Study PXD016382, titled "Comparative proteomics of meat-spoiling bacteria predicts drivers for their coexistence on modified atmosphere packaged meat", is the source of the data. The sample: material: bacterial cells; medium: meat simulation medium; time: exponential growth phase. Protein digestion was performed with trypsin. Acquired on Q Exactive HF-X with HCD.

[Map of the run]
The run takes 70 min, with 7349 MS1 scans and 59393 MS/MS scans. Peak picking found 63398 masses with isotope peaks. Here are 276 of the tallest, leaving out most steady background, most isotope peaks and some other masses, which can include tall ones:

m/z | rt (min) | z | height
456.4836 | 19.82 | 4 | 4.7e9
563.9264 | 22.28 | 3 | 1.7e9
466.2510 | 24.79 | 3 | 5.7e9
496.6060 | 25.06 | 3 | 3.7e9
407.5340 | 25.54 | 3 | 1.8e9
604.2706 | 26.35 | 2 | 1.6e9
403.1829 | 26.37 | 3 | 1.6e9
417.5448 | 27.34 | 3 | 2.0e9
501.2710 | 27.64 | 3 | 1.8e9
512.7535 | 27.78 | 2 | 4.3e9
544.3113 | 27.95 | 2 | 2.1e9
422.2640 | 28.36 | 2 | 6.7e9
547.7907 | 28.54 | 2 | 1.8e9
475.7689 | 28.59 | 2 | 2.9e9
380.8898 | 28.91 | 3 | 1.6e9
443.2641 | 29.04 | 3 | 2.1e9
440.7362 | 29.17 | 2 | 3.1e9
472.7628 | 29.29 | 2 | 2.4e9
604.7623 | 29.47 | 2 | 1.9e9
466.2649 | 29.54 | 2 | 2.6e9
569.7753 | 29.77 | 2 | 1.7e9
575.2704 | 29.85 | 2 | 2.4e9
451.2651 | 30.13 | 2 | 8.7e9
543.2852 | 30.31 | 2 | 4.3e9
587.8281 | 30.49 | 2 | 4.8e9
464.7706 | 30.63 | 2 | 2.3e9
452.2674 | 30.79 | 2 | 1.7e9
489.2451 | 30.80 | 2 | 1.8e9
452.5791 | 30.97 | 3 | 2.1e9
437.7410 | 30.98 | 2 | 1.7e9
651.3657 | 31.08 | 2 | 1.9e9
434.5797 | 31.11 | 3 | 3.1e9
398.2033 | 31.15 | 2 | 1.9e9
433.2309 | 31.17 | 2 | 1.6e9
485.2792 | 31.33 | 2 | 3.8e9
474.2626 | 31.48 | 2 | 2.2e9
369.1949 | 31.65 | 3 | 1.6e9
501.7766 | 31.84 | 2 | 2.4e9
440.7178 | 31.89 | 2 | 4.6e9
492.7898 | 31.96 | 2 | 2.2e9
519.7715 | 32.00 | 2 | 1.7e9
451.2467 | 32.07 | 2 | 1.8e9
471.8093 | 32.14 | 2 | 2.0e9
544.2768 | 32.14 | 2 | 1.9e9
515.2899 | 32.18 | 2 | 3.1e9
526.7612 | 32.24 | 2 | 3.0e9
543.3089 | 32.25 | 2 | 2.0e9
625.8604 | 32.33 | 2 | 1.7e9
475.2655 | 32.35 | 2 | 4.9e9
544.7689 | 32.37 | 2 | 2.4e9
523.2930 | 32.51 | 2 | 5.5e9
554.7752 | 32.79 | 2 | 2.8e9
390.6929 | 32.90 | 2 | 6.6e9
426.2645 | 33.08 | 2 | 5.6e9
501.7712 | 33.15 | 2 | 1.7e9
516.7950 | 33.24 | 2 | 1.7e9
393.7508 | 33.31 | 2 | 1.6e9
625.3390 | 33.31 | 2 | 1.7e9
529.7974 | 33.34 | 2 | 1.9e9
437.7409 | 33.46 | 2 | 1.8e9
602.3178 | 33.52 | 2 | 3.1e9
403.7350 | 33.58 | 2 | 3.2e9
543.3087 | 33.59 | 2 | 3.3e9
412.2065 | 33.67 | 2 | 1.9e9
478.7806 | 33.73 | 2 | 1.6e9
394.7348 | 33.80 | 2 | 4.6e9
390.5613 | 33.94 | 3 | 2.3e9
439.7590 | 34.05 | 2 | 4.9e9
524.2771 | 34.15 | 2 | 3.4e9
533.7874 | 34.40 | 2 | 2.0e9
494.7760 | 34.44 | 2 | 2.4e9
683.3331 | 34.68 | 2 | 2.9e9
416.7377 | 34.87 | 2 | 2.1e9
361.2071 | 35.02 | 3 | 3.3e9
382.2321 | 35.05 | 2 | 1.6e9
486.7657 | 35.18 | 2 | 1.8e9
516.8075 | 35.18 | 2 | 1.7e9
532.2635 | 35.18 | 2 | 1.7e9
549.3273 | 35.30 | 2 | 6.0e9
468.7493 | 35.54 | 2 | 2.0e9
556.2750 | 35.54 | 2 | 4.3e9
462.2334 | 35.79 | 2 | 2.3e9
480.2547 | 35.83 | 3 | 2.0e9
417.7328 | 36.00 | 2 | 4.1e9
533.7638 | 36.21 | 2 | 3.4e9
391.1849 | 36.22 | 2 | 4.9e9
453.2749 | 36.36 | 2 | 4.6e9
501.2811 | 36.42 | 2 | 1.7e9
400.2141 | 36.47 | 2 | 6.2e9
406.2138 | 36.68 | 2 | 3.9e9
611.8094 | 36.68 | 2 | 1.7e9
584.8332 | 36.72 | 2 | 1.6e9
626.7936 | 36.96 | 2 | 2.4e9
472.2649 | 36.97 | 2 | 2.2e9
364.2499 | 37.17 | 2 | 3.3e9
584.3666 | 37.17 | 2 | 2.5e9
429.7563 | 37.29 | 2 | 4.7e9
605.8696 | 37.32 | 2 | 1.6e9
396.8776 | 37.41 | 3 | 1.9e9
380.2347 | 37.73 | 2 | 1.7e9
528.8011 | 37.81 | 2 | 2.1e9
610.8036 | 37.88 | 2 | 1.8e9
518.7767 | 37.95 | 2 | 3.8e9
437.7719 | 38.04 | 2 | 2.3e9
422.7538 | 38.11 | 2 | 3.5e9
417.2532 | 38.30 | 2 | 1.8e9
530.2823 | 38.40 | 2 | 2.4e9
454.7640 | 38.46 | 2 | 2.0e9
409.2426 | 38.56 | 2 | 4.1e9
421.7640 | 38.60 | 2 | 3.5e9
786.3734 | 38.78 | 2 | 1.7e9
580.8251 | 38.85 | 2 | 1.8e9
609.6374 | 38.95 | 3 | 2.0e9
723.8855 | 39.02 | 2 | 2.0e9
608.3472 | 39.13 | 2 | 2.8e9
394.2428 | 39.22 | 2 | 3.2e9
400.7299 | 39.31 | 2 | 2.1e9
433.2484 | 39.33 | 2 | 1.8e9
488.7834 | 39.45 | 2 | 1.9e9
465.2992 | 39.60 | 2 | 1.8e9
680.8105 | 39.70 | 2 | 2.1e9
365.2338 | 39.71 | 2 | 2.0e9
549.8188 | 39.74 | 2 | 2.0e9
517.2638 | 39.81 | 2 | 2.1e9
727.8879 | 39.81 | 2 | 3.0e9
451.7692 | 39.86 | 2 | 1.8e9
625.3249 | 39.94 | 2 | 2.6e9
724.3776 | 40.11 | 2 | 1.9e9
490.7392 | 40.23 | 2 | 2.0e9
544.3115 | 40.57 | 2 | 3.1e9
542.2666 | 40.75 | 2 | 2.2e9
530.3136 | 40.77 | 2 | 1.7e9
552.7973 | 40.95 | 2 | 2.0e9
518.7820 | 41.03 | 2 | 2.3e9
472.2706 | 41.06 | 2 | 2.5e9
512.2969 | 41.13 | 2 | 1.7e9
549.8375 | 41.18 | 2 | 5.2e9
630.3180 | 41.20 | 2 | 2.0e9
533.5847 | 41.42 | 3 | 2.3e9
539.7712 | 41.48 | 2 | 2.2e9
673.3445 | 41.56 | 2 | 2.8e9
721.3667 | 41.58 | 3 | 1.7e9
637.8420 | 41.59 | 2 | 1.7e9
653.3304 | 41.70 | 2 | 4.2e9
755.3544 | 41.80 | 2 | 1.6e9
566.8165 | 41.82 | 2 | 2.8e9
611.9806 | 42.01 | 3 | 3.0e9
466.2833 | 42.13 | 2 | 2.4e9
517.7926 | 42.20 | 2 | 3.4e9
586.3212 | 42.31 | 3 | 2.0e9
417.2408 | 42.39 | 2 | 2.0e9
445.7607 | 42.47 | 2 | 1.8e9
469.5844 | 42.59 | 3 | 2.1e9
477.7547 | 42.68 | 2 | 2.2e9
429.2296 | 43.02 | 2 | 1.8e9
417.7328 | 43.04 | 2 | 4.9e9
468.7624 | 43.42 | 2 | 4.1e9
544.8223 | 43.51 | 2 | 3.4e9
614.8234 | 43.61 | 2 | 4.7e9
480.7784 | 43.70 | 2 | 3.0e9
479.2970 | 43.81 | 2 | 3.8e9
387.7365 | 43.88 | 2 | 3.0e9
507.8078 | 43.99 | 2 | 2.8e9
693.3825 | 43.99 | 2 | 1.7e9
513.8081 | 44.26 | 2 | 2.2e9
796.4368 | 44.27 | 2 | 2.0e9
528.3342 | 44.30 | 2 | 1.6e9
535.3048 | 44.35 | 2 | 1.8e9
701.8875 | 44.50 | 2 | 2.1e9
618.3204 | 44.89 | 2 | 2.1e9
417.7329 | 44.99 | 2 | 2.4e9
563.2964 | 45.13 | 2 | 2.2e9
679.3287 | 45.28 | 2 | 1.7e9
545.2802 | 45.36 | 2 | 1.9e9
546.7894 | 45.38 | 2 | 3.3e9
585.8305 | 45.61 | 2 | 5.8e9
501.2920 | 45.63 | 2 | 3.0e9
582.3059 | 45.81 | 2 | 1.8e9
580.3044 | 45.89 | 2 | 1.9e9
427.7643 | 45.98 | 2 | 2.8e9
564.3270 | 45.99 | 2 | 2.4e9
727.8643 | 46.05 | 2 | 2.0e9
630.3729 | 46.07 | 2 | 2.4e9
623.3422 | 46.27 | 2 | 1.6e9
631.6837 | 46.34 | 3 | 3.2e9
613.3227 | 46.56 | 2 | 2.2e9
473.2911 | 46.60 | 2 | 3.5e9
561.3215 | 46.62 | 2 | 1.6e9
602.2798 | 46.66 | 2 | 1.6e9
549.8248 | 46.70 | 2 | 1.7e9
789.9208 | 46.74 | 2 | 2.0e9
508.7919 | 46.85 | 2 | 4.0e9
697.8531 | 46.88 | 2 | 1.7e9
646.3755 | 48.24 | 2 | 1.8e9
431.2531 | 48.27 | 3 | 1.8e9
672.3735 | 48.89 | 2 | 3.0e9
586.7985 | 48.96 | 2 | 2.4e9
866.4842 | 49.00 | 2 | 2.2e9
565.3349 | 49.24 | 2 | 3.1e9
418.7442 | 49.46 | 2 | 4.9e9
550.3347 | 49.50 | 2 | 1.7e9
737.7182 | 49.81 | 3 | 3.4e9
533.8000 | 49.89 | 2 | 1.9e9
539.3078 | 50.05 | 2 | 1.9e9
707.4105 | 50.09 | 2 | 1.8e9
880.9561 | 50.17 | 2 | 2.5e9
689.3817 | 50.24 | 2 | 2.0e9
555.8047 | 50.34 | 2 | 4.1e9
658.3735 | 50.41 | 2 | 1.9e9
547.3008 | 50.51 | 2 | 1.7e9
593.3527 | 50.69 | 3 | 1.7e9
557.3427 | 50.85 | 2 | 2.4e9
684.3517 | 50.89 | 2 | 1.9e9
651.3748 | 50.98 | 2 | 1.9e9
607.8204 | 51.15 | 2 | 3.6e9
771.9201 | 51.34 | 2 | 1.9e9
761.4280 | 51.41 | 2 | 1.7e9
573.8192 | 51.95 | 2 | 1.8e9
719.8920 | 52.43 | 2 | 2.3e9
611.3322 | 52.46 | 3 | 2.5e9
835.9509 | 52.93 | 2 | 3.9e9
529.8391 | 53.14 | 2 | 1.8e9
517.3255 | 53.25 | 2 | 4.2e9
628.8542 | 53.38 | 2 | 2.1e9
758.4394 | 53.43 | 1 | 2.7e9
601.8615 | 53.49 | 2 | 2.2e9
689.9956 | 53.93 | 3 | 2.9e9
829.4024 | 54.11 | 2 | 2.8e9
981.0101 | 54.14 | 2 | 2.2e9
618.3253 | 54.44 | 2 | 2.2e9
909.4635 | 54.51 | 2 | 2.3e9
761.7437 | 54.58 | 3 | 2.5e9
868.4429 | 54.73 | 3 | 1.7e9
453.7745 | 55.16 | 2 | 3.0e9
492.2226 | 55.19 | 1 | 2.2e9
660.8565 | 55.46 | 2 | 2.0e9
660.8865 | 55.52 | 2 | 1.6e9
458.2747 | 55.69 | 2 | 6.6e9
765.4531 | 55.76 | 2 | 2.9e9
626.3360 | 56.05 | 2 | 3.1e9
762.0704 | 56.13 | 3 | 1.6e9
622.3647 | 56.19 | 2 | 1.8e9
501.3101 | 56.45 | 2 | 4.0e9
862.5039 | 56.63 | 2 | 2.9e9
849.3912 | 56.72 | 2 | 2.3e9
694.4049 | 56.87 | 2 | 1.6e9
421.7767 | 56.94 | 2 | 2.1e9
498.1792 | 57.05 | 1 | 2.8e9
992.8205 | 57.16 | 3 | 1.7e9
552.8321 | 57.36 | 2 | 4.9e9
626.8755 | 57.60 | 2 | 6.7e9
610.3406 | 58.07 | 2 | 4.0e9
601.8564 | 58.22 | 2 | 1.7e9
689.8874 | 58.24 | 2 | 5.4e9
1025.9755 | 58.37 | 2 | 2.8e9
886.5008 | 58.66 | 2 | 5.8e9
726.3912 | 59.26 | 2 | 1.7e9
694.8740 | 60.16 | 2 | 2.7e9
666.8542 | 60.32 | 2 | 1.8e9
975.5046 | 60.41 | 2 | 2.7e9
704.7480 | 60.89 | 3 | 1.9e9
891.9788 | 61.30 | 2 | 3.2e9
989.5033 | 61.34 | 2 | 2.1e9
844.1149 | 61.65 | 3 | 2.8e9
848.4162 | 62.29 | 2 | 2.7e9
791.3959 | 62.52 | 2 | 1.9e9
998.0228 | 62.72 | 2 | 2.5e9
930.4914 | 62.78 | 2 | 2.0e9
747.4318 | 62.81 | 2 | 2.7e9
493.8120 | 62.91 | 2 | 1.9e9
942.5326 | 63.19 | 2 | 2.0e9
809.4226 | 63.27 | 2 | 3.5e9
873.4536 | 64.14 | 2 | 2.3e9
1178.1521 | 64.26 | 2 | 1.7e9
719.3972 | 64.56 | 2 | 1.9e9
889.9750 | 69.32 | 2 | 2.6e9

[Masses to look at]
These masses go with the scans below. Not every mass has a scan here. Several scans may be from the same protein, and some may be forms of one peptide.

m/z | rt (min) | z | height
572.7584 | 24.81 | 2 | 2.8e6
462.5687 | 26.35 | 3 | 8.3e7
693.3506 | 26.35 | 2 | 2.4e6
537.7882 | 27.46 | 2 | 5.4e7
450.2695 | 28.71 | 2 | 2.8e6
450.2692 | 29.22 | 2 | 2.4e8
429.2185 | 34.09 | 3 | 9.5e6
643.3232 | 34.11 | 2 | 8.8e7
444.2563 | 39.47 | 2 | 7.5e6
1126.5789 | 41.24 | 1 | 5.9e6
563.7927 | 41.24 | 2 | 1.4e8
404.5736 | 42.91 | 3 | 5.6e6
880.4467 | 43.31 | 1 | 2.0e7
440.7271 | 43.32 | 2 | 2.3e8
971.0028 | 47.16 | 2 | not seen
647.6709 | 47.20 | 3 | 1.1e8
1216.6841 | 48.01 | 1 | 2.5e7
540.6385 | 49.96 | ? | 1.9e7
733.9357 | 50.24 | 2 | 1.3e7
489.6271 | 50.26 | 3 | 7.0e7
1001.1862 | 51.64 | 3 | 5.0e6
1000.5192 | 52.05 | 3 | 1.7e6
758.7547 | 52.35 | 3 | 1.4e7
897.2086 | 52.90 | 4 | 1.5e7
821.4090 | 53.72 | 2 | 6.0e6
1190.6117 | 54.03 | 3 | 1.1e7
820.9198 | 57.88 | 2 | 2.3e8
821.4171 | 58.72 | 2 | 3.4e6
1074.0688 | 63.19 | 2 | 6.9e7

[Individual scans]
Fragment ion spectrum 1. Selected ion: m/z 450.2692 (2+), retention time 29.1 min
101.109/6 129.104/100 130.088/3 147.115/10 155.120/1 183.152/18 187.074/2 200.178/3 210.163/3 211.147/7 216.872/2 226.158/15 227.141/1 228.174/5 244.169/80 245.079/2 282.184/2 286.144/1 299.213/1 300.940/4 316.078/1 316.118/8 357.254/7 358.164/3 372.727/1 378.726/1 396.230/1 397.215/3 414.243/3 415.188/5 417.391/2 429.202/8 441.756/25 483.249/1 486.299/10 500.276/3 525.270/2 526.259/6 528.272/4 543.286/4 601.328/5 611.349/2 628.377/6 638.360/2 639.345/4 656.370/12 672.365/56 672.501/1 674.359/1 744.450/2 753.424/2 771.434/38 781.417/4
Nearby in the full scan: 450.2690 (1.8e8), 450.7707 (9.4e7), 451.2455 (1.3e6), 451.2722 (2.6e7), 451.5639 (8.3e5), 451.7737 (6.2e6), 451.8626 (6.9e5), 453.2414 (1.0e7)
Ranking:
#1 KVADELPK - near certain, 99%
From: Aspartyl/glutamyl-tRNA(Asn/Gln) amidotransferase subunit B (gatB, A0A9Q3XSN8)
Fragment matches: {"147.115": "y1", "244.169": "y2", "357.254": "y3", "486.299": "y4", "601.328": "y5", "672.365": "y6", "771.434": "y7", "228.174": "b2", "299.213": "b3", "414.243": "b4", "543.286": "b5", "656.370": "b6", "753.424": "b7", "129.104": "y1-H2O", "130.088": "y1-NH3", "226.158": "y2-H2O", "227.141": "y2-NH3", "210.163": "b2-H2O", "211.147": "b2-NH3", "282.184": "b3-NH3", "396.230": "b4-H2O", "397.215": "b4-NH3", "525.270": "b5-H2O", "526.259": "b5-NH3", "638.360": "b6-H2O", "639.345": "b6-NH3", "101.109": "a1", "200.178": "a2", "628.377": "a6", "441.756": "prec-NH3^2+", "187.074": "int. AD", "245.079": "int. DE", "286.144": "int. VAD", "316.118": "int. ADE", "358.164": "int. DEL", "415.188": "int. VADE", "429.202": "int. ADEL"}

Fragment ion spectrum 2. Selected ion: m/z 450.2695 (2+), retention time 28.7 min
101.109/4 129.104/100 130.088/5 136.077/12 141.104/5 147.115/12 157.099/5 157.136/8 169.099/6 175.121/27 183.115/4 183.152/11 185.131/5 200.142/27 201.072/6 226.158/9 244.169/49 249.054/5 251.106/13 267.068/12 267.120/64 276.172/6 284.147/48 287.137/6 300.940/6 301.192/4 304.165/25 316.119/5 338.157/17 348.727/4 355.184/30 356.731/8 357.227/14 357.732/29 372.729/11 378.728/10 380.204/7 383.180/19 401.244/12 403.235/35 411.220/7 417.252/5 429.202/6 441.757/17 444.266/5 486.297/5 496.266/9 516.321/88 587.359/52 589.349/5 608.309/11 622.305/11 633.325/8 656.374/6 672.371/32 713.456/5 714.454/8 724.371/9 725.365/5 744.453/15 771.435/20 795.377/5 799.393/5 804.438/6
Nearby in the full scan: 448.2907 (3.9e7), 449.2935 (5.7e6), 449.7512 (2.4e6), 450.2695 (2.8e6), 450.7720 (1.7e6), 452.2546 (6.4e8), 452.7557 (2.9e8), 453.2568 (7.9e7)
The same precursor as scan 1 and at about the same time. The peaks in common include that scan's b6, y1, y2, y4, y6 and y7.
Ranking:
#1 KVADELPK - very likely, 90%
From: Aspartyl/glutamyl-tRNA(Asn/Gln) amidotransferase subunit B (gatB, A0A9Q3XSN8)
Fragment matches: {"147.115": "y1", "244.169": "y2", "486.297": "y4", "672.371": "y6", "771.435": "y7", "656.374": "b6", "129.104": "y1-H2O", "130.088": "y1-NH3", "226.158": "y2-H2O", "101.109": "a1", "441.757": "prec-NH3^2+"}

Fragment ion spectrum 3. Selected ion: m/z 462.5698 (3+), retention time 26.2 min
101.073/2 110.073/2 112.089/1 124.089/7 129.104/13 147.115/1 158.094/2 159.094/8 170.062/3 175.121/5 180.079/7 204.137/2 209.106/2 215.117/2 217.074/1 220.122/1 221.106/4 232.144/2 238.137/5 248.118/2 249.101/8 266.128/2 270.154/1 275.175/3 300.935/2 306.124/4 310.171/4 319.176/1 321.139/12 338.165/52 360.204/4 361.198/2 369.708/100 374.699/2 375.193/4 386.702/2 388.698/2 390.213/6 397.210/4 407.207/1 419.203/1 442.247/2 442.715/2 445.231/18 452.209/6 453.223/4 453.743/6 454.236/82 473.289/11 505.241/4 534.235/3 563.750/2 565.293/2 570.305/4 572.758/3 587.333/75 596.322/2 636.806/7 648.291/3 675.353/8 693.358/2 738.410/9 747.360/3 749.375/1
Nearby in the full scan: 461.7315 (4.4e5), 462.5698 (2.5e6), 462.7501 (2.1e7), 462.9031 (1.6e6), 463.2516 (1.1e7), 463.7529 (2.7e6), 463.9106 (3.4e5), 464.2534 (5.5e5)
Ranking:
#1 IKEMHVEEDAGK - near certain, 99%
From: Aspartyl/glutamyl-tRNA(Asn/Gln) amidotransferase subunit B (gatB, A0A9Q3XSN8)
Fragment matches: {"147.115": "y1", "204.137": "y2", "275.175": "y3", "648.291": "y6", "747.360": "y7", "442.715": "y8^2+", "572.758": "y10^2+", "636.806": "y11^2+", "738.410": "b6", "369.708": "b6^2+", "129.104": "y1-H2O", "563.750": "y10-H2O^2+", "110.073": "immonium H"}

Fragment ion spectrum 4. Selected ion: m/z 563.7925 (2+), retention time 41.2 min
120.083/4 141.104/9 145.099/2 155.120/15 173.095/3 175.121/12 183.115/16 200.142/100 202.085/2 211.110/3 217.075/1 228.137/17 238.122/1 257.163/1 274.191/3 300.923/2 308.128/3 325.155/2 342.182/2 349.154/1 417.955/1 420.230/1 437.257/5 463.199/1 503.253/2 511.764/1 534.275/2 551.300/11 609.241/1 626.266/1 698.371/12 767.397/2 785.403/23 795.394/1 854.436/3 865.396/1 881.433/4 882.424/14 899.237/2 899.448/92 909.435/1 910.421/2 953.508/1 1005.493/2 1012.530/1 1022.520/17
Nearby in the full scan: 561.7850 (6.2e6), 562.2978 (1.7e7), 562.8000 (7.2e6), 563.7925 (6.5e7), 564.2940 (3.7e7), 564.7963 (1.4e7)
Ranking:
#1 NINSFNYVR - near certain, 99%
From: Aspartyl/glutamyl-tRNA(Asn/Gln) amidotransferase subunit B (gatB, A0A9Q3XSN8)
Fragment matches: {"175.121": "y1", "274.191": "y2", "437.257": "y3", "551.300": "y4", "698.371": "y5", "785.403": "y6", "899.448": "y7", "1012.530": "y8", "228.137": "b2", "342.182": "b3", "257.163": "y2-NH3", "420.230": "y3-NH3", "534.275": "y4-NH3", "767.397": "y6-H2O", "881.433": "y7-H2O", "882.424": "y7-NH3", "211.110": "b2-NH3", "325.155": "b3-NH3", "200.142": "a2", "202.085": "int. NS", "349.154": "int. NSF", "463.199": "int. NSFN", "120.083": "immonium F"}

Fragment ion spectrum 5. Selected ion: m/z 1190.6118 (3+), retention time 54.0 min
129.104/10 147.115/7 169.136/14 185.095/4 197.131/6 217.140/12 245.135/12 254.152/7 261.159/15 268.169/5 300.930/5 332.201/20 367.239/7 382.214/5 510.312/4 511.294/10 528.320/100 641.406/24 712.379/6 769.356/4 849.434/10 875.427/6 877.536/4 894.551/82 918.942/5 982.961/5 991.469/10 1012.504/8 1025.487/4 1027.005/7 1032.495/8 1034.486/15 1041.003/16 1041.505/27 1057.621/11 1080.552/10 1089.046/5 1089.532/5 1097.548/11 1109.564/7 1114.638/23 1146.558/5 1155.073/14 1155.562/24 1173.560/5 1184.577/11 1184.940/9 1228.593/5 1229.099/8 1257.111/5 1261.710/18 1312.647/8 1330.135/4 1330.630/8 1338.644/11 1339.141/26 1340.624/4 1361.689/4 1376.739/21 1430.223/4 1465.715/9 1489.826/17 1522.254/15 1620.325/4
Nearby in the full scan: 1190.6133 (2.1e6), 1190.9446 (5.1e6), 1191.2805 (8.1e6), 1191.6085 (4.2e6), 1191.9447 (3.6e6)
Ranking:
#1 LMSPSPVHYGDKPNENTNVIDFGYPGVLPVANK - near certain, 99%
From: Aspartyl/glutamyl-tRNA(Asn/Gln) amidotransferase subunit B (gatB, A0A9Q3XSN8)
Fragment matches: {"147.115": "y1", "261.159": "y2", "528.320": "y5", "641.406": "y6", "894.551": "y9", "1057.621": "y10", "1114.638": "y11", "1261.710": "y12", "1376.739": "y13", "1489.826": "y14", "245.135": "b2", "712.379": "b7", "849.434": "b8", "1012.504": "b9", "1312.647": "b12", "991.469": "b18^2+", "1041.003": "b19^2+", "1097.548": "b20^2+", "1228.593": "b22^2+", "1257.111": "b23^2+", "1338.644": "b24^2+", "129.104": "y1-H2O", "511.294": "y5-NH3", "982.961": "b18-NH3^2+", "1032.495": "b19-NH3^2+", "1146.558": "b21-NH3^2+", "1330.135": "b24-NH3^2+", "217.140": "a2", "1184.940": "prec-NH3^3+", "169.136": "int. PV-CO", "185.095": "int. SP", "197.131": "int. PV", "254.152": "int. PGV", "268.169": "int. PVA", "367.239": "int. PGVL", "382.214": "int. PVAN", "1041.505": "b19^2+ iso1", "1229.099": "b22^2+ iso1", "1330.630": "b24-NH3^2+ iso1", "1339.141": "b24^2+ iso1"}

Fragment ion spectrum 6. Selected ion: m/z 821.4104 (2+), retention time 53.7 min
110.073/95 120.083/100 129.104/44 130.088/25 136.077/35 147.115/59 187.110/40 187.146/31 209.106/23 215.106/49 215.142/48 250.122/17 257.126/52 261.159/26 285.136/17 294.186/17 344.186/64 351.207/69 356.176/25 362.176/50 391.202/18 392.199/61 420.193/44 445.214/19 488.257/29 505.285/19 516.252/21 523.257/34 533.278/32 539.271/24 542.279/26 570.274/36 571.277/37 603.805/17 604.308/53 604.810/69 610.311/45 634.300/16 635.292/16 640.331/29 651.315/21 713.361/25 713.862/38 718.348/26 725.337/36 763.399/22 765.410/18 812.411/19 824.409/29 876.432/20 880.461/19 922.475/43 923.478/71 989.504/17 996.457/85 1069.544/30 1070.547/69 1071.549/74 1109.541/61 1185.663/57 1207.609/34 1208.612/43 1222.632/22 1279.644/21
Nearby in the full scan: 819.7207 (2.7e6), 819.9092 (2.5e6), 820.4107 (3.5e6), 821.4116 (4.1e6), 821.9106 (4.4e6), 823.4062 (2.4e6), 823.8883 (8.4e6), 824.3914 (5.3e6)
Ranking:
#1 AANYLIGDVN[+0.9840]AFMNK - near certain, 99%
From: Aspartyl/glutamyl-tRNA(Asn/Gln) amidotransferase subunit B (gatB, A0A9Q3XSN8)
Fragment matches: {"147.115": "y1", "261.159": "y2", "392.199": "y3", "539.271": "y4", "610.311": "y5", "725.337": "y6", "824.409": "y7", "996.457": "y9", "1109.541": "y10", "1222.632": "y11", "257.126": "b3", "420.193": "b4", "533.278": "b5", "129.104": "y1-H2O", "130.088": "y1-NH3", "516.252": "b5-NH3", "505.285": "a5", "812.411": "prec-H2O^2+", "391.202": "int. NYL", "120.083": "immonium F", "136.077": "immonium Y"}

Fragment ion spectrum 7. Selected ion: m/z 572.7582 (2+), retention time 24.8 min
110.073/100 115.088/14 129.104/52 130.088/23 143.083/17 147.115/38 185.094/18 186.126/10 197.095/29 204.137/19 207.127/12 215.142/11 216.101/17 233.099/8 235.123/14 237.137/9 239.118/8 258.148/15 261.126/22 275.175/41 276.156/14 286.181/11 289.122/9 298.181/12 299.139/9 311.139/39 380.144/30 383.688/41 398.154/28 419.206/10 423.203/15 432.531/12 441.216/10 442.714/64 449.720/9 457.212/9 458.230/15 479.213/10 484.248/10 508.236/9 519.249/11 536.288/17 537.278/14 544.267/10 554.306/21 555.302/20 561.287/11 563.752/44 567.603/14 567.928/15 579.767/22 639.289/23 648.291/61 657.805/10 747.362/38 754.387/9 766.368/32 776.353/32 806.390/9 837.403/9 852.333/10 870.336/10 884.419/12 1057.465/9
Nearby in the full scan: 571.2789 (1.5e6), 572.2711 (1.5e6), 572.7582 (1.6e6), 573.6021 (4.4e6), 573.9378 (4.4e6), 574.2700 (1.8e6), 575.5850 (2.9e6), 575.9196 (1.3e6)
Compared with scan 3, this peptide measures about 241.19 Da lighter. Recurring here: that scan's y1, y2, y3, y6, y7 and y8^2+.
Ranking:
#1 EMHVEEDAGK - near certain, 99%
From: Aspartyl/glutamyl-tRNA(Asn/Gln) amidotransferase subunit B (gatB, A0A9Q3XSN8)
Fragment matches: {"147.115": "y1", "204.137": "y2", "275.175": "y3", "519.249": "y5", "648.291": "y6", "747.362": "y7", "884.419": "y8", "442.714": "y8^2+", "508.236": "y9^2+", "398.154": "b3", "870.336": "b7", "129.104": "y1-H2O", "130.088": "y1-NH3", "186.126": "y2-H2O", "258.148": "y3-NH3", "380.144": "b3-H2O", "479.213": "b4-H2O", "852.333": "b7-H2O", "233.099": "a2", "563.752": "prec-H2O^2+", "237.137": "int. HV", "110.073": "immonium H"}

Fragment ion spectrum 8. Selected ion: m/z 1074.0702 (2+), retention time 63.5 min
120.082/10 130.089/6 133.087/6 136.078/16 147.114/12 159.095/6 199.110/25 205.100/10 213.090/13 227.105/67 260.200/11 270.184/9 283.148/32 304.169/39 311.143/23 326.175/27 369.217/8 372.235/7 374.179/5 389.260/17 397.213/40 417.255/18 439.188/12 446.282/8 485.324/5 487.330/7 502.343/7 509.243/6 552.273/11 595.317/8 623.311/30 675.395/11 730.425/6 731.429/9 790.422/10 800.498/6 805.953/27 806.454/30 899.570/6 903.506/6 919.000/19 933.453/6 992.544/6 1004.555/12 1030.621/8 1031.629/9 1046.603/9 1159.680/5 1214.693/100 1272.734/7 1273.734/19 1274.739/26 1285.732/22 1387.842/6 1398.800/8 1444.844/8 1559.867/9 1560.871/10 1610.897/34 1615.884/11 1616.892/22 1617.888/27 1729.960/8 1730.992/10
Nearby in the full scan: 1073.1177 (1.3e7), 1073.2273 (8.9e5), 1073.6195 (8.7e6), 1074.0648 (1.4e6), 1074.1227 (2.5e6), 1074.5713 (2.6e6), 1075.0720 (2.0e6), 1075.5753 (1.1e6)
Ranking:
#1 YFPEPDLAPITIDQTWIK - near certain, 99%
From: Aspartyl/glutamyl-tRNA(Asn/Gln) amidotransferase subunit B (gatB, A0A9Q3XSN8)
Fragment matches: {"147.114": "y1", "260.200": "y2", "446.282": "y3", "675.395": "y5", "790.422": "y6", "903.506": "y7", "1004.555": "y8", "1214.693": "y10", "1285.732": "y11", "1610.897": "y14", "805.953": "y14^2+", "919.000": "y16^2+", "992.544": "y17^2+", "311.143": "b2", "933.453": "b8", "130.089": "y1-NH3", "283.148": "a2", "326.175": "int. PDL", "374.179": "int. FPE", "397.213": "int. PDLA", "439.188": "int. PEPD", "552.273": "int. PEPDL", "623.311": "int. PEPDLA", "120.082": "immonium F", "136.078": "immonium Y", "159.095": "immonium W", "806.454": "y14^2+ iso1"}

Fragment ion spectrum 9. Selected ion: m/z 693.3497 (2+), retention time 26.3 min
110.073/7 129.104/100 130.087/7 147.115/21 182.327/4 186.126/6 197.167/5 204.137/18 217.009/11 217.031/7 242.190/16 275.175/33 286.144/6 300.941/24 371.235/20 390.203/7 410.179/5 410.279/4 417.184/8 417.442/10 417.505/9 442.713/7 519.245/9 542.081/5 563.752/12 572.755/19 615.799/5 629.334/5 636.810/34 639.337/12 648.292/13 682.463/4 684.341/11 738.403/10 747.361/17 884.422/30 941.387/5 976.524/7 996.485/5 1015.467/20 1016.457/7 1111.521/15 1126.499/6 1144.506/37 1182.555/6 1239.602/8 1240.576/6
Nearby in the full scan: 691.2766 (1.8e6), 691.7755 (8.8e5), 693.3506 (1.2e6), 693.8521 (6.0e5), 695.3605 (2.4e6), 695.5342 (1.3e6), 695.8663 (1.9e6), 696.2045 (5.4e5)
Same neutral mass as scan 3, at another charge and at about the same time. The peaks in common include that scan's y1, y2, y3, y6, y7, y8^2+, y10^2+ and y11^2+.
Ranking:
#1 IKEMHVEEDAGK - near certain, 99%
From: Aspartyl/glutamyl-tRNA(Asn/Gln) amidotransferase subunit B (gatB, A0A9Q3XSN8)
Fragment matches: {"147.115": "y1", "204.137": "y2", "275.175": "y3", "390.203": "y4", "519.245": "y5", "648.292": "y6", "747.361": "y7", "884.422": "y8", "442.713": "y8^2+", "1015.467": "y9", "1144.506": "y10", "572.755": "y10^2+", "636.810": "y11^2+", "242.190": "b2", "371.235": "b3", "639.337": "b5", "738.403": "b6", "996.485": "b8", "1111.521": "b9", "1182.555": "b10", "129.104": "y1-H2O", "130.087": "y1-NH3", "186.126": "y2-H2O", "1126.499": "y10-H2O", "563.752": "y10-H2O^2+", "684.341": "prec-H2O^2+", "110.073": "immonium H"}

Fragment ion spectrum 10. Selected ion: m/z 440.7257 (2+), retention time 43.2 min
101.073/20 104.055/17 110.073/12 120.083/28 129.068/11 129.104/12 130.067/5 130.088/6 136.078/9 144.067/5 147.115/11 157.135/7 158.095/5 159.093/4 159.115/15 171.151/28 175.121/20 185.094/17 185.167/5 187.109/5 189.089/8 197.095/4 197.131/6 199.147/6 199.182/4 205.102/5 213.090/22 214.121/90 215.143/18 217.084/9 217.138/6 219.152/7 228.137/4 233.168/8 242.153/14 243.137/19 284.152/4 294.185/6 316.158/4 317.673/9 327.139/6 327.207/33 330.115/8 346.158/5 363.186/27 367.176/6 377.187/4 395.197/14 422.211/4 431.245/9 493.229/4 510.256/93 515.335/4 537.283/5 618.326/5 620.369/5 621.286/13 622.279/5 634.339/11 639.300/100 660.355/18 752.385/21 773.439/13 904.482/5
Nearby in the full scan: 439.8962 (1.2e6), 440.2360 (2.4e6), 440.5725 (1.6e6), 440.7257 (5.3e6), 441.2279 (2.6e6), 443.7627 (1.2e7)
Ranking:
#1 GAIEFGMR - near certain, 99%
From: Aspartyl/glutamyl-tRNA(Asn/Gln) amidotransferase subunit B (gatB, A0A9Q3XSN8)
Fragment matches: {"175.121": "y1", "363.186": "y3", "510.256": "y4", "639.300": "y5", "752.385": "y6", "129.068": "b2", "242.153": "b3", "158.095": "y1-NH3", "346.158": "y3-NH3", "493.229": "y4-NH3", "621.286": "y5-H2O", "622.279": "y5-NH3", "101.073": "a2", "215.143": "int. IE-CO", "243.137": "int. IE", "104.055": "immonium M", "120.083": "immonium F"}
Probable second peptide in the scan: VVDTMITQHFK/3 at m/z 440.24, with y1 147.115, b2 199.147, y2 294.185, y3 431.245, y5 660.355, y6 773.439, y7 904.482

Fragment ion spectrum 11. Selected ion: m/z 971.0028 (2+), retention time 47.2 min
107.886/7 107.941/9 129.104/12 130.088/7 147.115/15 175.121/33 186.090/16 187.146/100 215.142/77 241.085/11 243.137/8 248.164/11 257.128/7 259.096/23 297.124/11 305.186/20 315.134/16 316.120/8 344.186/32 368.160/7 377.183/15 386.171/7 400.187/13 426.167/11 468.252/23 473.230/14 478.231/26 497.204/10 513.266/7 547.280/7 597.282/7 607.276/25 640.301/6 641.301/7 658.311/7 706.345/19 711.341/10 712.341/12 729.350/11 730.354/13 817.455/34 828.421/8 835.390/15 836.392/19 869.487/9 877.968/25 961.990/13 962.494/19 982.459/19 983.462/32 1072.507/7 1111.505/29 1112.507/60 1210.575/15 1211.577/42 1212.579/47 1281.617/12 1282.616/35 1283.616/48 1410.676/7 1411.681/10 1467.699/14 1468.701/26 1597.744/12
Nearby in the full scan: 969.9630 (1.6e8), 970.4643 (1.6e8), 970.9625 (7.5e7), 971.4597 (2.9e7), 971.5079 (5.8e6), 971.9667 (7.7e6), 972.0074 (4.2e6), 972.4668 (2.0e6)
Ranking:
#1 ADVNISIRPFGSSEYGTK - near certain, 99%
From: Aspartyl/glutamyl-tRNA(Asn/Gln) amidotransferase subunit B (gatB, A0A9Q3XSN8)
Fragment matches: {"147.115": "y1", "248.164": "y2", "305.186": "y3", "468.252": "y4", "1072.507": "y10", "877.968": "y16^2+", "400.187": "b4", "869.487": "b8", "129.104": "y1-H2O", "130.088": "y1-NH3", "1211.577": "y11-NH3", "961.990": "prec-H2O^2+", "962.494": "prec-NH3^2+", "1212.579": "y11-NH3 iso1"}
Probable second peptide in the scan: TLEEGQAVEFEVETSDR/2 at m/z 969.96, with y1 175.121, b2 215.142, b3 344.186, y3 377.183, b4 473.230, y4 478.231, y5 607.276, b6 658.311, y6 706.345, b7 729.350, b8 828.421, y7 835.390, y8 982.459, y9 1111.505, y10 1210.575, y11 1281.617

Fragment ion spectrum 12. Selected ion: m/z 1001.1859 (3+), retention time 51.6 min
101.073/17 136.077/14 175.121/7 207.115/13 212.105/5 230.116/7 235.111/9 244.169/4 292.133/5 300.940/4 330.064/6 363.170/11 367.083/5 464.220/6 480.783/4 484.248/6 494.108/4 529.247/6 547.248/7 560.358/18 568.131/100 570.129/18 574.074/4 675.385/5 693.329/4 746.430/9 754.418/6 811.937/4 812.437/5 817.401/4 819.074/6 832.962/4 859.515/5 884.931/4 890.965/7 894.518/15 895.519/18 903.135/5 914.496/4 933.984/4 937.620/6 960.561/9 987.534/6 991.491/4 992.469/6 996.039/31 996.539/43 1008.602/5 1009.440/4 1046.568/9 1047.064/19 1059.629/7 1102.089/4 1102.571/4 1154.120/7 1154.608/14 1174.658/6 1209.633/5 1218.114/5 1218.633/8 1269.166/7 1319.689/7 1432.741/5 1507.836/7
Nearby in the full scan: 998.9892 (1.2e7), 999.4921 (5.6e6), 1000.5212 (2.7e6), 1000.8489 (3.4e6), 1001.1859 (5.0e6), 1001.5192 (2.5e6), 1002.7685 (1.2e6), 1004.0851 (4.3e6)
Ranking:
#1 AYQTTQSQTPLGTN[+0.9840]GYLDVTLADGTVKR selected as M+2 - very likely, 90%
From: Aspartyl/glutamyl-tRNA(Asn/Gln) amidotransferase subunit B (gatB, A0A9Q3XSN8)
Fragment matches: {"175.121": "y1", "560.358": "y5", "675.385": "y6", "746.430": "y7", "859.515": "y8", "960.561": "y9", "480.783": "y9^2+", "1059.629": "y10", "1174.658": "y11", "1507.836": "y14", "754.418": "y14^2+", "811.937": "y15^2+", "890.965": "y17^2+", "996.039": "y19^2+", "1046.568": "y20^2+", "1154.120": "y22^2+", "235.111": "b2", "363.170": "b3", "464.220": "b4", "693.329": "b6", "987.534": "y19-NH3^2+", "1102.089": "y21-NH3^2+", "1209.633": "y23-NH3^2+", "207.115": "a2", "484.248": "int. PLGTN[+0.9840]", "101.073": "immonium Q", "136.077": "immonium Y", "812.437": "y15^2+ iso1", "996.539": "y19^2+ iso1", "1047.064": "y20^2+ iso1"}

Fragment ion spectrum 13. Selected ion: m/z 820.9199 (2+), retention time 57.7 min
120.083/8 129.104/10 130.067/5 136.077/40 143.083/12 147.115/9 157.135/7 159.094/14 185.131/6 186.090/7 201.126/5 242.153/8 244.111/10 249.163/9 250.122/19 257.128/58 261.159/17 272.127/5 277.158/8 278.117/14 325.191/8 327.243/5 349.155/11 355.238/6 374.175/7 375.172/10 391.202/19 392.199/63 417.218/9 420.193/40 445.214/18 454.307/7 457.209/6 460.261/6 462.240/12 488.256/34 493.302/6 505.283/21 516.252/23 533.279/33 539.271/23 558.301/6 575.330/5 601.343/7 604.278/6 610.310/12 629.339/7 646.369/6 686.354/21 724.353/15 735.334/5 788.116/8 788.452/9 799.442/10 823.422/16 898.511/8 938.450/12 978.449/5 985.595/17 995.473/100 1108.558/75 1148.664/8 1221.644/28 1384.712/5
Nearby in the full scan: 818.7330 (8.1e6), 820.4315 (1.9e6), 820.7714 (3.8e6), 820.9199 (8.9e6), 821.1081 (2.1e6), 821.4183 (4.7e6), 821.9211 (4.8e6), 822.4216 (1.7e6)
Relative to scan 6, this peptide measures about 0.98 Da lighter. Recurring here: scan 6's b3, b4, b5, y1, y2, y3, y4 and y5. Shifted by that mass: that scan's y6 to 724.353, y7 to 823.422, y9 to 995.473, y10 to 1108.558, y11 to 1221.644.
Ranking:
#1 AANYLIGDVNAFMNK - near certain, 99%
From: Aspartyl/glutamyl-tRNA(Asn/Gln) amidotransferase subunit B (gatB, A0A9Q3XSN8)
Fragment matches: {"147.115": "y1", "261.159": "y2", "392.199": "y3", "539.271": "y4", "610.310": "y5", "724.353": "y6", "823.422": "y7", "938.450": "y8", "995.473": "y9", "1108.558": "y10", "1221.644": "y11", "1384.712": "y12", "143.083": "b2", "257.128": "b3", "420.193": "b4", "533.279": "b5", "646.369": "b6", "129.104": "y1-H2O", "375.172": "y3-NH3", "978.449": "y9-NH3", "516.252": "b5-NH3", "629.339": "b6-NH3", "686.354": "b7-NH3", "505.283": "a5", "186.090": "int. AN", "249.163": "int. YL-CO", "250.122": "int. NY-CO", "272.127": "int. GDV", "277.158": "int. YL", "278.117": "int. NY", "349.155": "int. ANY", "391.202": "int. NYL", "462.240": "int. ANYL", "120.083": "immonium F", "136.077": "immonium Y"}

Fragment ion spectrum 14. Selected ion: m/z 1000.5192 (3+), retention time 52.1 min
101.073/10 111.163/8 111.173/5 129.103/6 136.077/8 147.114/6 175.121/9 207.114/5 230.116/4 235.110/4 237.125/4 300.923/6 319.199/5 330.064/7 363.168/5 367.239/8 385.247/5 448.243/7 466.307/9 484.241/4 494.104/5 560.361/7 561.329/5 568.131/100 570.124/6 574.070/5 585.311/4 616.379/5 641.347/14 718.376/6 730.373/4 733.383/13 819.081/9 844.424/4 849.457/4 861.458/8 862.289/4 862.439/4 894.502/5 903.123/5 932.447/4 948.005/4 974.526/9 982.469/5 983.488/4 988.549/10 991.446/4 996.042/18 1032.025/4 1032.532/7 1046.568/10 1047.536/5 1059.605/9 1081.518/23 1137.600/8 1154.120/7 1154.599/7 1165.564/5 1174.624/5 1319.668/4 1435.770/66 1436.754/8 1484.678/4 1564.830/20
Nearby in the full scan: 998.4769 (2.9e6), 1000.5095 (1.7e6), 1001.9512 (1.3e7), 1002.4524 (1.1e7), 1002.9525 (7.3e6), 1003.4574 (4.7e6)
Ranking:
#1 AYQTTQSQTPLGTN[+0.9840]GYLDVTLADGTVKR - toss-up, 60%
From: Aspartyl/glutamyl-tRNA(Asn/Gln) amidotransferase subunit B (gatB, A0A9Q3XSN8), if the peptide is right
Fragment matches: {"175.121": "y1", "560.361": "y5", "1059.605": "y10", "1174.624": "y11", "862.439": "y16^2+", "996.042": "y19^2+", "1046.568": "y20^2+", "1154.120": "y22^2+", "235.110": "b2", "363.168": "b3", "991.446": "b9-H2O", "207.114": "a2", "101.073": "immonium Q", "136.077": "immonium Y"}

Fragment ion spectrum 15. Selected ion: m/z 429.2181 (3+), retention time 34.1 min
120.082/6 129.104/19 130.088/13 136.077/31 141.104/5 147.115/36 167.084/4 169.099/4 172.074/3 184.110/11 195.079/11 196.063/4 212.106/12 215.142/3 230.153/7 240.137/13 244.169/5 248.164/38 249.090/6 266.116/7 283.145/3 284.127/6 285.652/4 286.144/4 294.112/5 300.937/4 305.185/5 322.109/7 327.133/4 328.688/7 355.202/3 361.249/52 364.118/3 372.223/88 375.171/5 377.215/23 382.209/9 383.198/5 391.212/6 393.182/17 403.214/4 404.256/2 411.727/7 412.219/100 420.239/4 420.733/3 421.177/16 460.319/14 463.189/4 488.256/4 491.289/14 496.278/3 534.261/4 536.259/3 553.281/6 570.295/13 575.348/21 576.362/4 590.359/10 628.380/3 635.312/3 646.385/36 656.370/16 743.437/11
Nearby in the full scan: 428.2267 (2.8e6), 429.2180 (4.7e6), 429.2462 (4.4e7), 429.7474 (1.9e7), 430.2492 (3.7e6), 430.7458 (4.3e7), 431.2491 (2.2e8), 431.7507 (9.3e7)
Ranking:
#1 KNYFYPDNPK - very likely, 90%
From: Aspartyl/glutamyl-tRNA(Asn/Gln) amidotransferase subunit B (gatB, A0A9Q3XSN8)
Fragment matches: {"147.115": "y1", "244.169": "y2", "570.295": "y5", "285.652": "y5^2+", "553.281": "b4", "129.104": "y1-H2O", "130.088": "y1-NH3", "536.259": "b4-NH3", "120.082": "immonium F", "136.077": "immonium Y"}
Probable second peptide in the scan: NPADVLTK/2 at m/z 429.24, with b2 212.106, y2 248.164, b3 283.145, y3 361.249, y4 460.319, y5 575.348, y6 646.385, y7 743.437

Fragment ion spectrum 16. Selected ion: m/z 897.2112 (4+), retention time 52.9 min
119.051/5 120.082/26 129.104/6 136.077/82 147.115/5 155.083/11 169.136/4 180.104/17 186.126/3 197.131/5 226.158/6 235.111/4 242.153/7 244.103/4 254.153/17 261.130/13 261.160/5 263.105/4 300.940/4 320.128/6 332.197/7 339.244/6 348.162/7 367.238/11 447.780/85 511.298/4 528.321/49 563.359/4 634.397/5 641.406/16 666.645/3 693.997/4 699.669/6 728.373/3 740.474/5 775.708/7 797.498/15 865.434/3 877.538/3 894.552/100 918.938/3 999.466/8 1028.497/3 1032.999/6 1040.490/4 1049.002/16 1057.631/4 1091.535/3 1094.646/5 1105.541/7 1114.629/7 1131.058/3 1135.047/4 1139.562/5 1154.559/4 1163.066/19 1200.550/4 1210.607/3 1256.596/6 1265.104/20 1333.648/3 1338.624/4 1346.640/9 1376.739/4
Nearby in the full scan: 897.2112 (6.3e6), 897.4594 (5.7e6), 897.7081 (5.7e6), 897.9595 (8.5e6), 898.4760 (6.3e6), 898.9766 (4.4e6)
Compared with scan 5, the neutral mass is about 16.00 Da heavier. The peaks in common include scan 5's y1, y2, y5, y6, y9, y11 and y13. Moved by the same mass, divided by the ion's charge: scan 5's b2 to 261.130, b7 to 728.373, b8 to 865.434, b9 to 1028.497, b18^2+ to 999.466.
Ranking:
#1 LM[+15.9949]SPSPVHYGDKPNENTNVIDFGYPGVLPVANK - near certain, 99%
From: Aspartyl/glutamyl-tRNA(Asn/Gln) amidotransferase subunit B (gatB, A0A9Q3XSN8)
Fragment matches: {"147.115": "y1", "261.160": "y2", "332.197": "y3", "528.321": "y5", "641.406": "y6", "740.474": "y7", "797.498": "y8", "894.552": "y9", "447.780": "y9^2+", "1114.629": "y11", "1376.739": "y13", "261.130": "b2", "348.162": "b3", "728.373": "b7", "865.434": "b8", "1028.497": "b9", "1200.550": "b11", "999.466": "b18^2+", "666.645": "b18^3+", "1049.002": "b19^2+", "699.669": "b19^3+", "1105.541": "b20^2+", "1163.066": "b21^2+", "775.708": "b21^3+", "1265.104": "b23^2+", "1346.640": "b24^2+", "129.104": "y1-H2O", "511.298": "y5-NH3", "197.131": "b2-CH4SO", "1040.490": "b19-NH3^2+", "1256.596": "b23-NH3^2+", "155.083": "int. PG", "226.158": "int. KP", "235.111": "int. DF-CO", "254.153": "int. PGV", "263.105": "int. DF", "320.128": "int. DFG", "367.238": "int. PGVL", "563.359": "int. PGVLPV", "120.082": "immonium F", "136.077": "immonium Y"}

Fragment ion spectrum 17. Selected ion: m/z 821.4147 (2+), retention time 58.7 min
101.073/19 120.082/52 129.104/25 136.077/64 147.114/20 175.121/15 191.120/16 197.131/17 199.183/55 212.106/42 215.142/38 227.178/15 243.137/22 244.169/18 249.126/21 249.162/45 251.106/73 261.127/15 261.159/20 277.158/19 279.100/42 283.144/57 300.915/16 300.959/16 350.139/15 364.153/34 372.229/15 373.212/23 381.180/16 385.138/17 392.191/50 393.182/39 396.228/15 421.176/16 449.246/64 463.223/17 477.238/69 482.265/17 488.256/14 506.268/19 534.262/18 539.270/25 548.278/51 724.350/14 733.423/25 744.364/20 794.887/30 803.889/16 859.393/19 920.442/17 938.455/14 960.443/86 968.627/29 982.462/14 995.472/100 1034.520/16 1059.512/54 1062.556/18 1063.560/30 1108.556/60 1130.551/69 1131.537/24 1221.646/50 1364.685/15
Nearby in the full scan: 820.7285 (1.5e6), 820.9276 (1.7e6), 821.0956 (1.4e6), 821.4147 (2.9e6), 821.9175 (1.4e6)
The same precursor as scan 6, but 5 min later. A modification may sit on another residue here, which would move the fragments between the two sites. The peaks in common include scan 6's y1, y2 and y4.
Ranking:
#1 AAN[+0.9840]YLIGDVNAFMNK - very likely, 95%
From: Aspartyl/glutamyl-tRNA(Asn/Gln) amidotransferase subunit B (gatB, A0A9Q3XSN8)
Fragment matches: {"147.114": "y1", "261.159": "y2", "539.270": "y4", "724.350": "y6", "938.455": "y8", "995.472": "y9", "1108.556": "y10", "1221.646": "y11", "421.176": "b4", "534.262": "b5", "129.104": "y1-H2O", "920.442": "y8-H2O", "393.182": "a4", "506.268": "a5", "350.139": "int. AN[+0.9840]Y", "463.223": "int. AN[+0.9840]YL", "120.082": "immonium F", "136.077": "immonium Y"}

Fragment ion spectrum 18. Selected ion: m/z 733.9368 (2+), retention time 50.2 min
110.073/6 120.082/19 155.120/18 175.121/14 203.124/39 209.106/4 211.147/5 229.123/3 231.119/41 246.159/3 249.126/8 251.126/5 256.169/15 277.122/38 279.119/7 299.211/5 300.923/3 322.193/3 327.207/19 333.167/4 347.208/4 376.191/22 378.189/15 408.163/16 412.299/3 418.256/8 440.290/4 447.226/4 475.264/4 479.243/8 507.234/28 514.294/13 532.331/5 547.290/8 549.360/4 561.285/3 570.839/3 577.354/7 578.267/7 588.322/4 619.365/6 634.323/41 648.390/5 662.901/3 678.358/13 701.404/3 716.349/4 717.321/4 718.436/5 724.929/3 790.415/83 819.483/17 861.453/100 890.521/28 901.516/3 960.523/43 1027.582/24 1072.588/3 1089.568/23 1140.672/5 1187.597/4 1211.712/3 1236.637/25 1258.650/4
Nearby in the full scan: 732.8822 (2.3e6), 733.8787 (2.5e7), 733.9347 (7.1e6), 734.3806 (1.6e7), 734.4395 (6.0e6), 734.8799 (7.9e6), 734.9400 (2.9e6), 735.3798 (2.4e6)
Ranking:
#1 AALALHATVSPFIR - near certain, 99%
From: Aspartyl/glutamyl-tRNA(Asn/Gln) amidotransferase subunit B (gatB, A0A9Q3XSN8)
Fragment matches: {"175.121": "y1", "532.331": "y4", "619.365": "y5", "718.436": "y6", "819.483": "y7", "890.521": "y8", "1027.582": "y9", "514.294": "y9^2+", "1140.672": "y10", "570.839": "y10^2+", "1211.712": "y11", "662.901": "y12^2+", "256.169": "b3", "327.207": "b4", "440.290": "b5", "577.354": "b6", "648.390": "b7", "701.404": "y6-NH3", "299.211": "a4", "412.299": "a5", "549.360": "a6", "724.929": "prec-H2O^2+", "322.193": "int. ALH", "110.073": "immonium H", "120.082": "immonium F"}
Probable second peptide in the scan: VMFEVAGVSEATAR/2 at m/z 733.88, with b2 231.119, y2 246.159, y3 347.208, b3 378.189, b4 507.234, y5 547.290, y6 634.323, y8 790.415, y9 861.453, y10 960.523, y11 1089.568, y12 1236.637

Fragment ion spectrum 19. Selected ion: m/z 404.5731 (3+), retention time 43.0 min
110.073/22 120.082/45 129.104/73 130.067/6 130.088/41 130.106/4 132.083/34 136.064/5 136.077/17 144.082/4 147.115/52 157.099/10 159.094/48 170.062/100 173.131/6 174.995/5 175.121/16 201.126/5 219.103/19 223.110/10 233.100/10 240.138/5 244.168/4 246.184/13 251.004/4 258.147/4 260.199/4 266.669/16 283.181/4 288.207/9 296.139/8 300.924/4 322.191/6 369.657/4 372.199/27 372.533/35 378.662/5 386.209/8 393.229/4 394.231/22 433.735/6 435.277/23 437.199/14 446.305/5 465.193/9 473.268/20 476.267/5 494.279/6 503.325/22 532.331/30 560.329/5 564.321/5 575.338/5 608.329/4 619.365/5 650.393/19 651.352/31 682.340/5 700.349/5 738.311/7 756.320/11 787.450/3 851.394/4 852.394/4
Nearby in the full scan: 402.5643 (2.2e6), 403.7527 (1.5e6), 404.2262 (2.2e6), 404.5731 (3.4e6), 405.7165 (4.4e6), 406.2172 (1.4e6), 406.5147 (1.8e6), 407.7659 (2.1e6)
Against scan 18, this peptide measures about 255.16 Da lighter. The peaks in common include that scan's y1, y4 and y5. Moved by the same mass: that scan's b6 to 322.191 (b3 here), b7 to 393.229 (b4 here).
Ranking:
#1 ALHATVSPFIR - near certain, 99%
From: Aspartyl/glutamyl-tRNA(Asn/Gln) amidotransferase subunit B (gatB, A0A9Q3XSN8)
Fragment matches: {"175.121": "y1", "288.207": "y2", "435.277": "y3", "532.331": "y4", "266.669": "y4^2+", "619.365": "y5", "322.191": "b3", "393.229": "b4", "494.279": "b5", "476.267": "b5-H2O", "575.338": "b6-H2O", "110.073": "immonium H", "120.082": "immonium F"}

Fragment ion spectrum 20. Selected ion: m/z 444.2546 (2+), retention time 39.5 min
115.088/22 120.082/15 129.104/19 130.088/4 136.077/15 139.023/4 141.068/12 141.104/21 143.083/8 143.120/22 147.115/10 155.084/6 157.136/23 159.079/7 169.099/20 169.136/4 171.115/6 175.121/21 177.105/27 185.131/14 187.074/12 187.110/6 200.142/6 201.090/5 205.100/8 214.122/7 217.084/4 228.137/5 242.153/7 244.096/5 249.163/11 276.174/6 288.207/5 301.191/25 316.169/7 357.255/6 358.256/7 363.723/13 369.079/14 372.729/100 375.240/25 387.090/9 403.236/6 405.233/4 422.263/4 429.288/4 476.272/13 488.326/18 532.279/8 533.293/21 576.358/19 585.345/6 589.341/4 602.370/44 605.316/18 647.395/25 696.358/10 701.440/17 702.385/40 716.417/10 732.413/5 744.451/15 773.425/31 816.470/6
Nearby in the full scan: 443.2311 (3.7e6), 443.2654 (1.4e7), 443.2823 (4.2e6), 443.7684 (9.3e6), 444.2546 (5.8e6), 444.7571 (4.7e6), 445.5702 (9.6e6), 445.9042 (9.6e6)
Ranking:
#1 ADVNISIR - near certain, 99%
From: Aspartyl/glutamyl-tRNA(Asn/Gln) amidotransferase subunit B (gatB, A0A9Q3XSN8)
Fragment matches: {"175.121": "y1", "288.207": "y2", "375.240": "y3", "488.326": "y4", "602.370": "y5", "701.440": "y6", "816.470": "y7", "187.074": "b2", "585.345": "y5-NH3", "159.079": "a2"}

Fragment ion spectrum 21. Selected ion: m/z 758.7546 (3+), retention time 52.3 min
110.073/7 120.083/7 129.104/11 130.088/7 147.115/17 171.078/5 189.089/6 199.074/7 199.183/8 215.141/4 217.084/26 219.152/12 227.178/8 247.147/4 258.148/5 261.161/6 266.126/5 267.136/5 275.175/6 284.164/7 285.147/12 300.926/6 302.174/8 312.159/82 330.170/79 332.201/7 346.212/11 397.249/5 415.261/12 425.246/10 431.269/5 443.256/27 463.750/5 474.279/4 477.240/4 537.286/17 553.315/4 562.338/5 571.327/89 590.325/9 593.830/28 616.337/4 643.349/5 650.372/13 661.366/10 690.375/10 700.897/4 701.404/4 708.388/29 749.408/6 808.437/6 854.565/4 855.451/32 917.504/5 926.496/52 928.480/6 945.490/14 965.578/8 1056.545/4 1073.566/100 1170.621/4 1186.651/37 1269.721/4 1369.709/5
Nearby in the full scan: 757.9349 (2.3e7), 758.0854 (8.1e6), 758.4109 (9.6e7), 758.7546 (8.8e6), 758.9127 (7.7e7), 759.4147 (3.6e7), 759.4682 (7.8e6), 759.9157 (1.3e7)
Ranking: no reliable match

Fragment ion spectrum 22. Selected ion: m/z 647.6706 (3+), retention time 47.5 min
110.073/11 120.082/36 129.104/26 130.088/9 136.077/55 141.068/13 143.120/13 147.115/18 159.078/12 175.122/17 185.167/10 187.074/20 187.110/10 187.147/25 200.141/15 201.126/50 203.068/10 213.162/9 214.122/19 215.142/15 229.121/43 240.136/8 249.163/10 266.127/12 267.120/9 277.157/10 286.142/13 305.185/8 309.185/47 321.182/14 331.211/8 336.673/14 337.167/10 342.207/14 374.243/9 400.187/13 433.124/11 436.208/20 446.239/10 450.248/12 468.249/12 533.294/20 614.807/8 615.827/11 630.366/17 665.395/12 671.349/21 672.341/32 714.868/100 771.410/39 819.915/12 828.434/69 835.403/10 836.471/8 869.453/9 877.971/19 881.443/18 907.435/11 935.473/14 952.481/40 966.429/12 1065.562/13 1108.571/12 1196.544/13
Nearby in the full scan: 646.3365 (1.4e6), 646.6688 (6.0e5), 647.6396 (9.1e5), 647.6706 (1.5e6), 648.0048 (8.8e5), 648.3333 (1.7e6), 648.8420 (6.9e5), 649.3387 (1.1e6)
The same neutral mass as scan 11, in a different charge state and at about the same time. Recurring here: that scan's b4, y1, y3, y4 and y16^2+.
Ranking:
#1 ADVNISIRPFGSSEYGTK - near certain, 99%
From: Aspartyl/glutamyl-tRNA(Asn/Gln) amidotransferase subunit B (gatB, A0A9Q3XSN8)
Fragment matches: {"147.115": "y1", "305.185": "y3", "468.249": "y4", "614.807": "y11^2+", "671.349": "y12^2+", "714.868": "y13^2+", "771.410": "y14^2+", "828.434": "y15^2+", "877.971": "y16^2+", "935.473": "y17^2+", "187.074": "b2", "286.142": "b3", "400.187": "b4", "129.104": "y1-H2O", "130.088": "y1-NH3", "819.915": "y15-NH3^2+", "869.453": "y16-NH3^2+", "159.078": "a2", "120.082": "immonium F", "136.077": "immonium Y"}

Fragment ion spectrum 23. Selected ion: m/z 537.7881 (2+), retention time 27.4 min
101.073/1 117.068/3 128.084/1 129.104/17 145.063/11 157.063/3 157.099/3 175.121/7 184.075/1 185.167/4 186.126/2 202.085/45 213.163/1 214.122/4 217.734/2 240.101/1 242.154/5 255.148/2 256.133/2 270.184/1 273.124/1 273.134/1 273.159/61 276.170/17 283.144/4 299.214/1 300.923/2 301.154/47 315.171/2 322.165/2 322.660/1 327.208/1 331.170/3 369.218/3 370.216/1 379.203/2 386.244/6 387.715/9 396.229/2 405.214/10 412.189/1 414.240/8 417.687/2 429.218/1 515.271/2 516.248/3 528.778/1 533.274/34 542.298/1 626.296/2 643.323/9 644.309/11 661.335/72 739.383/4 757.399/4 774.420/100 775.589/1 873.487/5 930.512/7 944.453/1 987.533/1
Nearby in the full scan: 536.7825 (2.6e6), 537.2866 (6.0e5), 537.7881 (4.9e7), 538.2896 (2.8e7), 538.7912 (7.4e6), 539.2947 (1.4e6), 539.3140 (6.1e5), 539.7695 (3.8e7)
Ranking:
#1 SGGVIQQETR - near certain, 99%
From: Aspartyl/glutamyl-tRNA(Asn/Gln) amidotransferase subunit B (gatB, A0A9Q3XSN8)
Fragment matches: {"175.121": "y1", "276.170": "y2", "405.214": "y3", "533.274": "y4", "661.335": "y5", "331.170": "y5^2+", "774.420": "y6", "387.715": "y6^2+", "873.487": "y7", "930.512": "y8", "987.533": "y9", "145.063": "b2", "202.085": "b3", "301.154": "b4", "414.240": "b5", "542.298": "b6", "516.248": "y4-NH3", "643.323": "y5-H2O", "644.309": "y5-NH3", "322.165": "y5-H2O^2+", "322.660": "y5-NH3^2+", "757.399": "y6-NH3", "379.203": "y6-NH3^2+", "184.075": "b3-H2O", "283.144": "b4-H2O", "396.229": "b5-H2O", "117.068": "a2", "273.159": "a4", "386.244": "a5", "528.778": "prec-H2O^2+", "129.104": "int. GV-CO", "157.099": "int. GV", "185.167": "int. VI-CO", "213.163": "int. VI", "214.122": "int. GGV", "242.154": "int. IQ", "270.184": "int. GVI", "327.208": "int. GGVI", "370.216": "int. IQQ", "101.073": "immonium Q"}

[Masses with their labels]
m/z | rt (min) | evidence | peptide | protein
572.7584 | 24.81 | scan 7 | EMHVEEDAGK | gatB
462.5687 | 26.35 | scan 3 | IKEMHVEEDAGK | gatB
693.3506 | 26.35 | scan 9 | IKEMHVEEDAGK | gatB
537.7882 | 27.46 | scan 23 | SGGVIQQETR | gatB
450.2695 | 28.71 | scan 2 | KVADELPK | gatB
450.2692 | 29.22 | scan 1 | KVADELPK | gatB
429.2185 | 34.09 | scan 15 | KNYFYPDNPK | gatB
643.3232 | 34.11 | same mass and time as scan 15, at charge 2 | KNYFYPDNPK | gatB
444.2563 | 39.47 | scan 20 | ADVNISIR | gatB
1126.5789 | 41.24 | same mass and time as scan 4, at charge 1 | NINSFNYVR | gatB
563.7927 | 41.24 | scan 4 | NINSFNYVR | gatB
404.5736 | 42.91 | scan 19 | ALHATVSPFIR | gatB
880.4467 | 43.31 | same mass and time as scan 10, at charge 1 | GAIEFGMR | gatB
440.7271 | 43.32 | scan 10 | GAIEFGMR | gatB
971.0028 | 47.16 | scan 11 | ADVNISIRPFGSSEYGTK | gatB
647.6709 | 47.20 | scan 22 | ADVNISIRPFGSSEYGTK | gatB
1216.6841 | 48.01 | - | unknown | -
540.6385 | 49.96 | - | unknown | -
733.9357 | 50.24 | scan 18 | AALALHATVSPFIR | gatB
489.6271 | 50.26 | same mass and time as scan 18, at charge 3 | AALALHATVSPFIR | gatB
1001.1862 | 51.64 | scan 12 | AYQTTQSQTPLGTN[+0.9840]GYLDVTLADGTVKR selected as M+2 | gatB
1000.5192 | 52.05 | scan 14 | AYQTTQSQTPLGTN[+0.9840]GYLDVTLADGTVKR (uncertain) | gatB, if the peptide is right
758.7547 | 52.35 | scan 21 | unknown | -
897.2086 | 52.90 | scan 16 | LM[+15.9949]SPSPVHYGDKPNENTNVIDFGYPGVLPVANK | gatB
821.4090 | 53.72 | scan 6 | AANYLIGDVN[+0.9840]AFMNK | gatB
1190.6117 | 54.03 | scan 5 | LMSPSPVHYGDKPNENTNVIDFGYPGVLPVANK | gatB
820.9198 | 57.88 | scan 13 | AANYLIGDVNAFMNK | gatB
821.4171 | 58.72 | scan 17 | AAN[+0.9840]YLIGDVNAFMNK | gatB
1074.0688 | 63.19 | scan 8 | YFPEPDLAPITIDQTWIK | gatB

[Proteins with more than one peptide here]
- Scans 1, 2, 3, 4, 5, 6, 7, 8, 9, 10, 11, 12, 13, 15, 16, 17, 18, 19, 20, 22 and 23: 15 peptides of Aspartyl/glutamyl-tRNA(Asn/Gln) amidotransferase subunit B (gatB, A0A9Q3XSN8). These scans cover residues 24-78, 82-119, 122-133, 196-213, 218-226, 242-251, 274-299 and 345-359 of its 479 residues. Scan 14 may belong here too.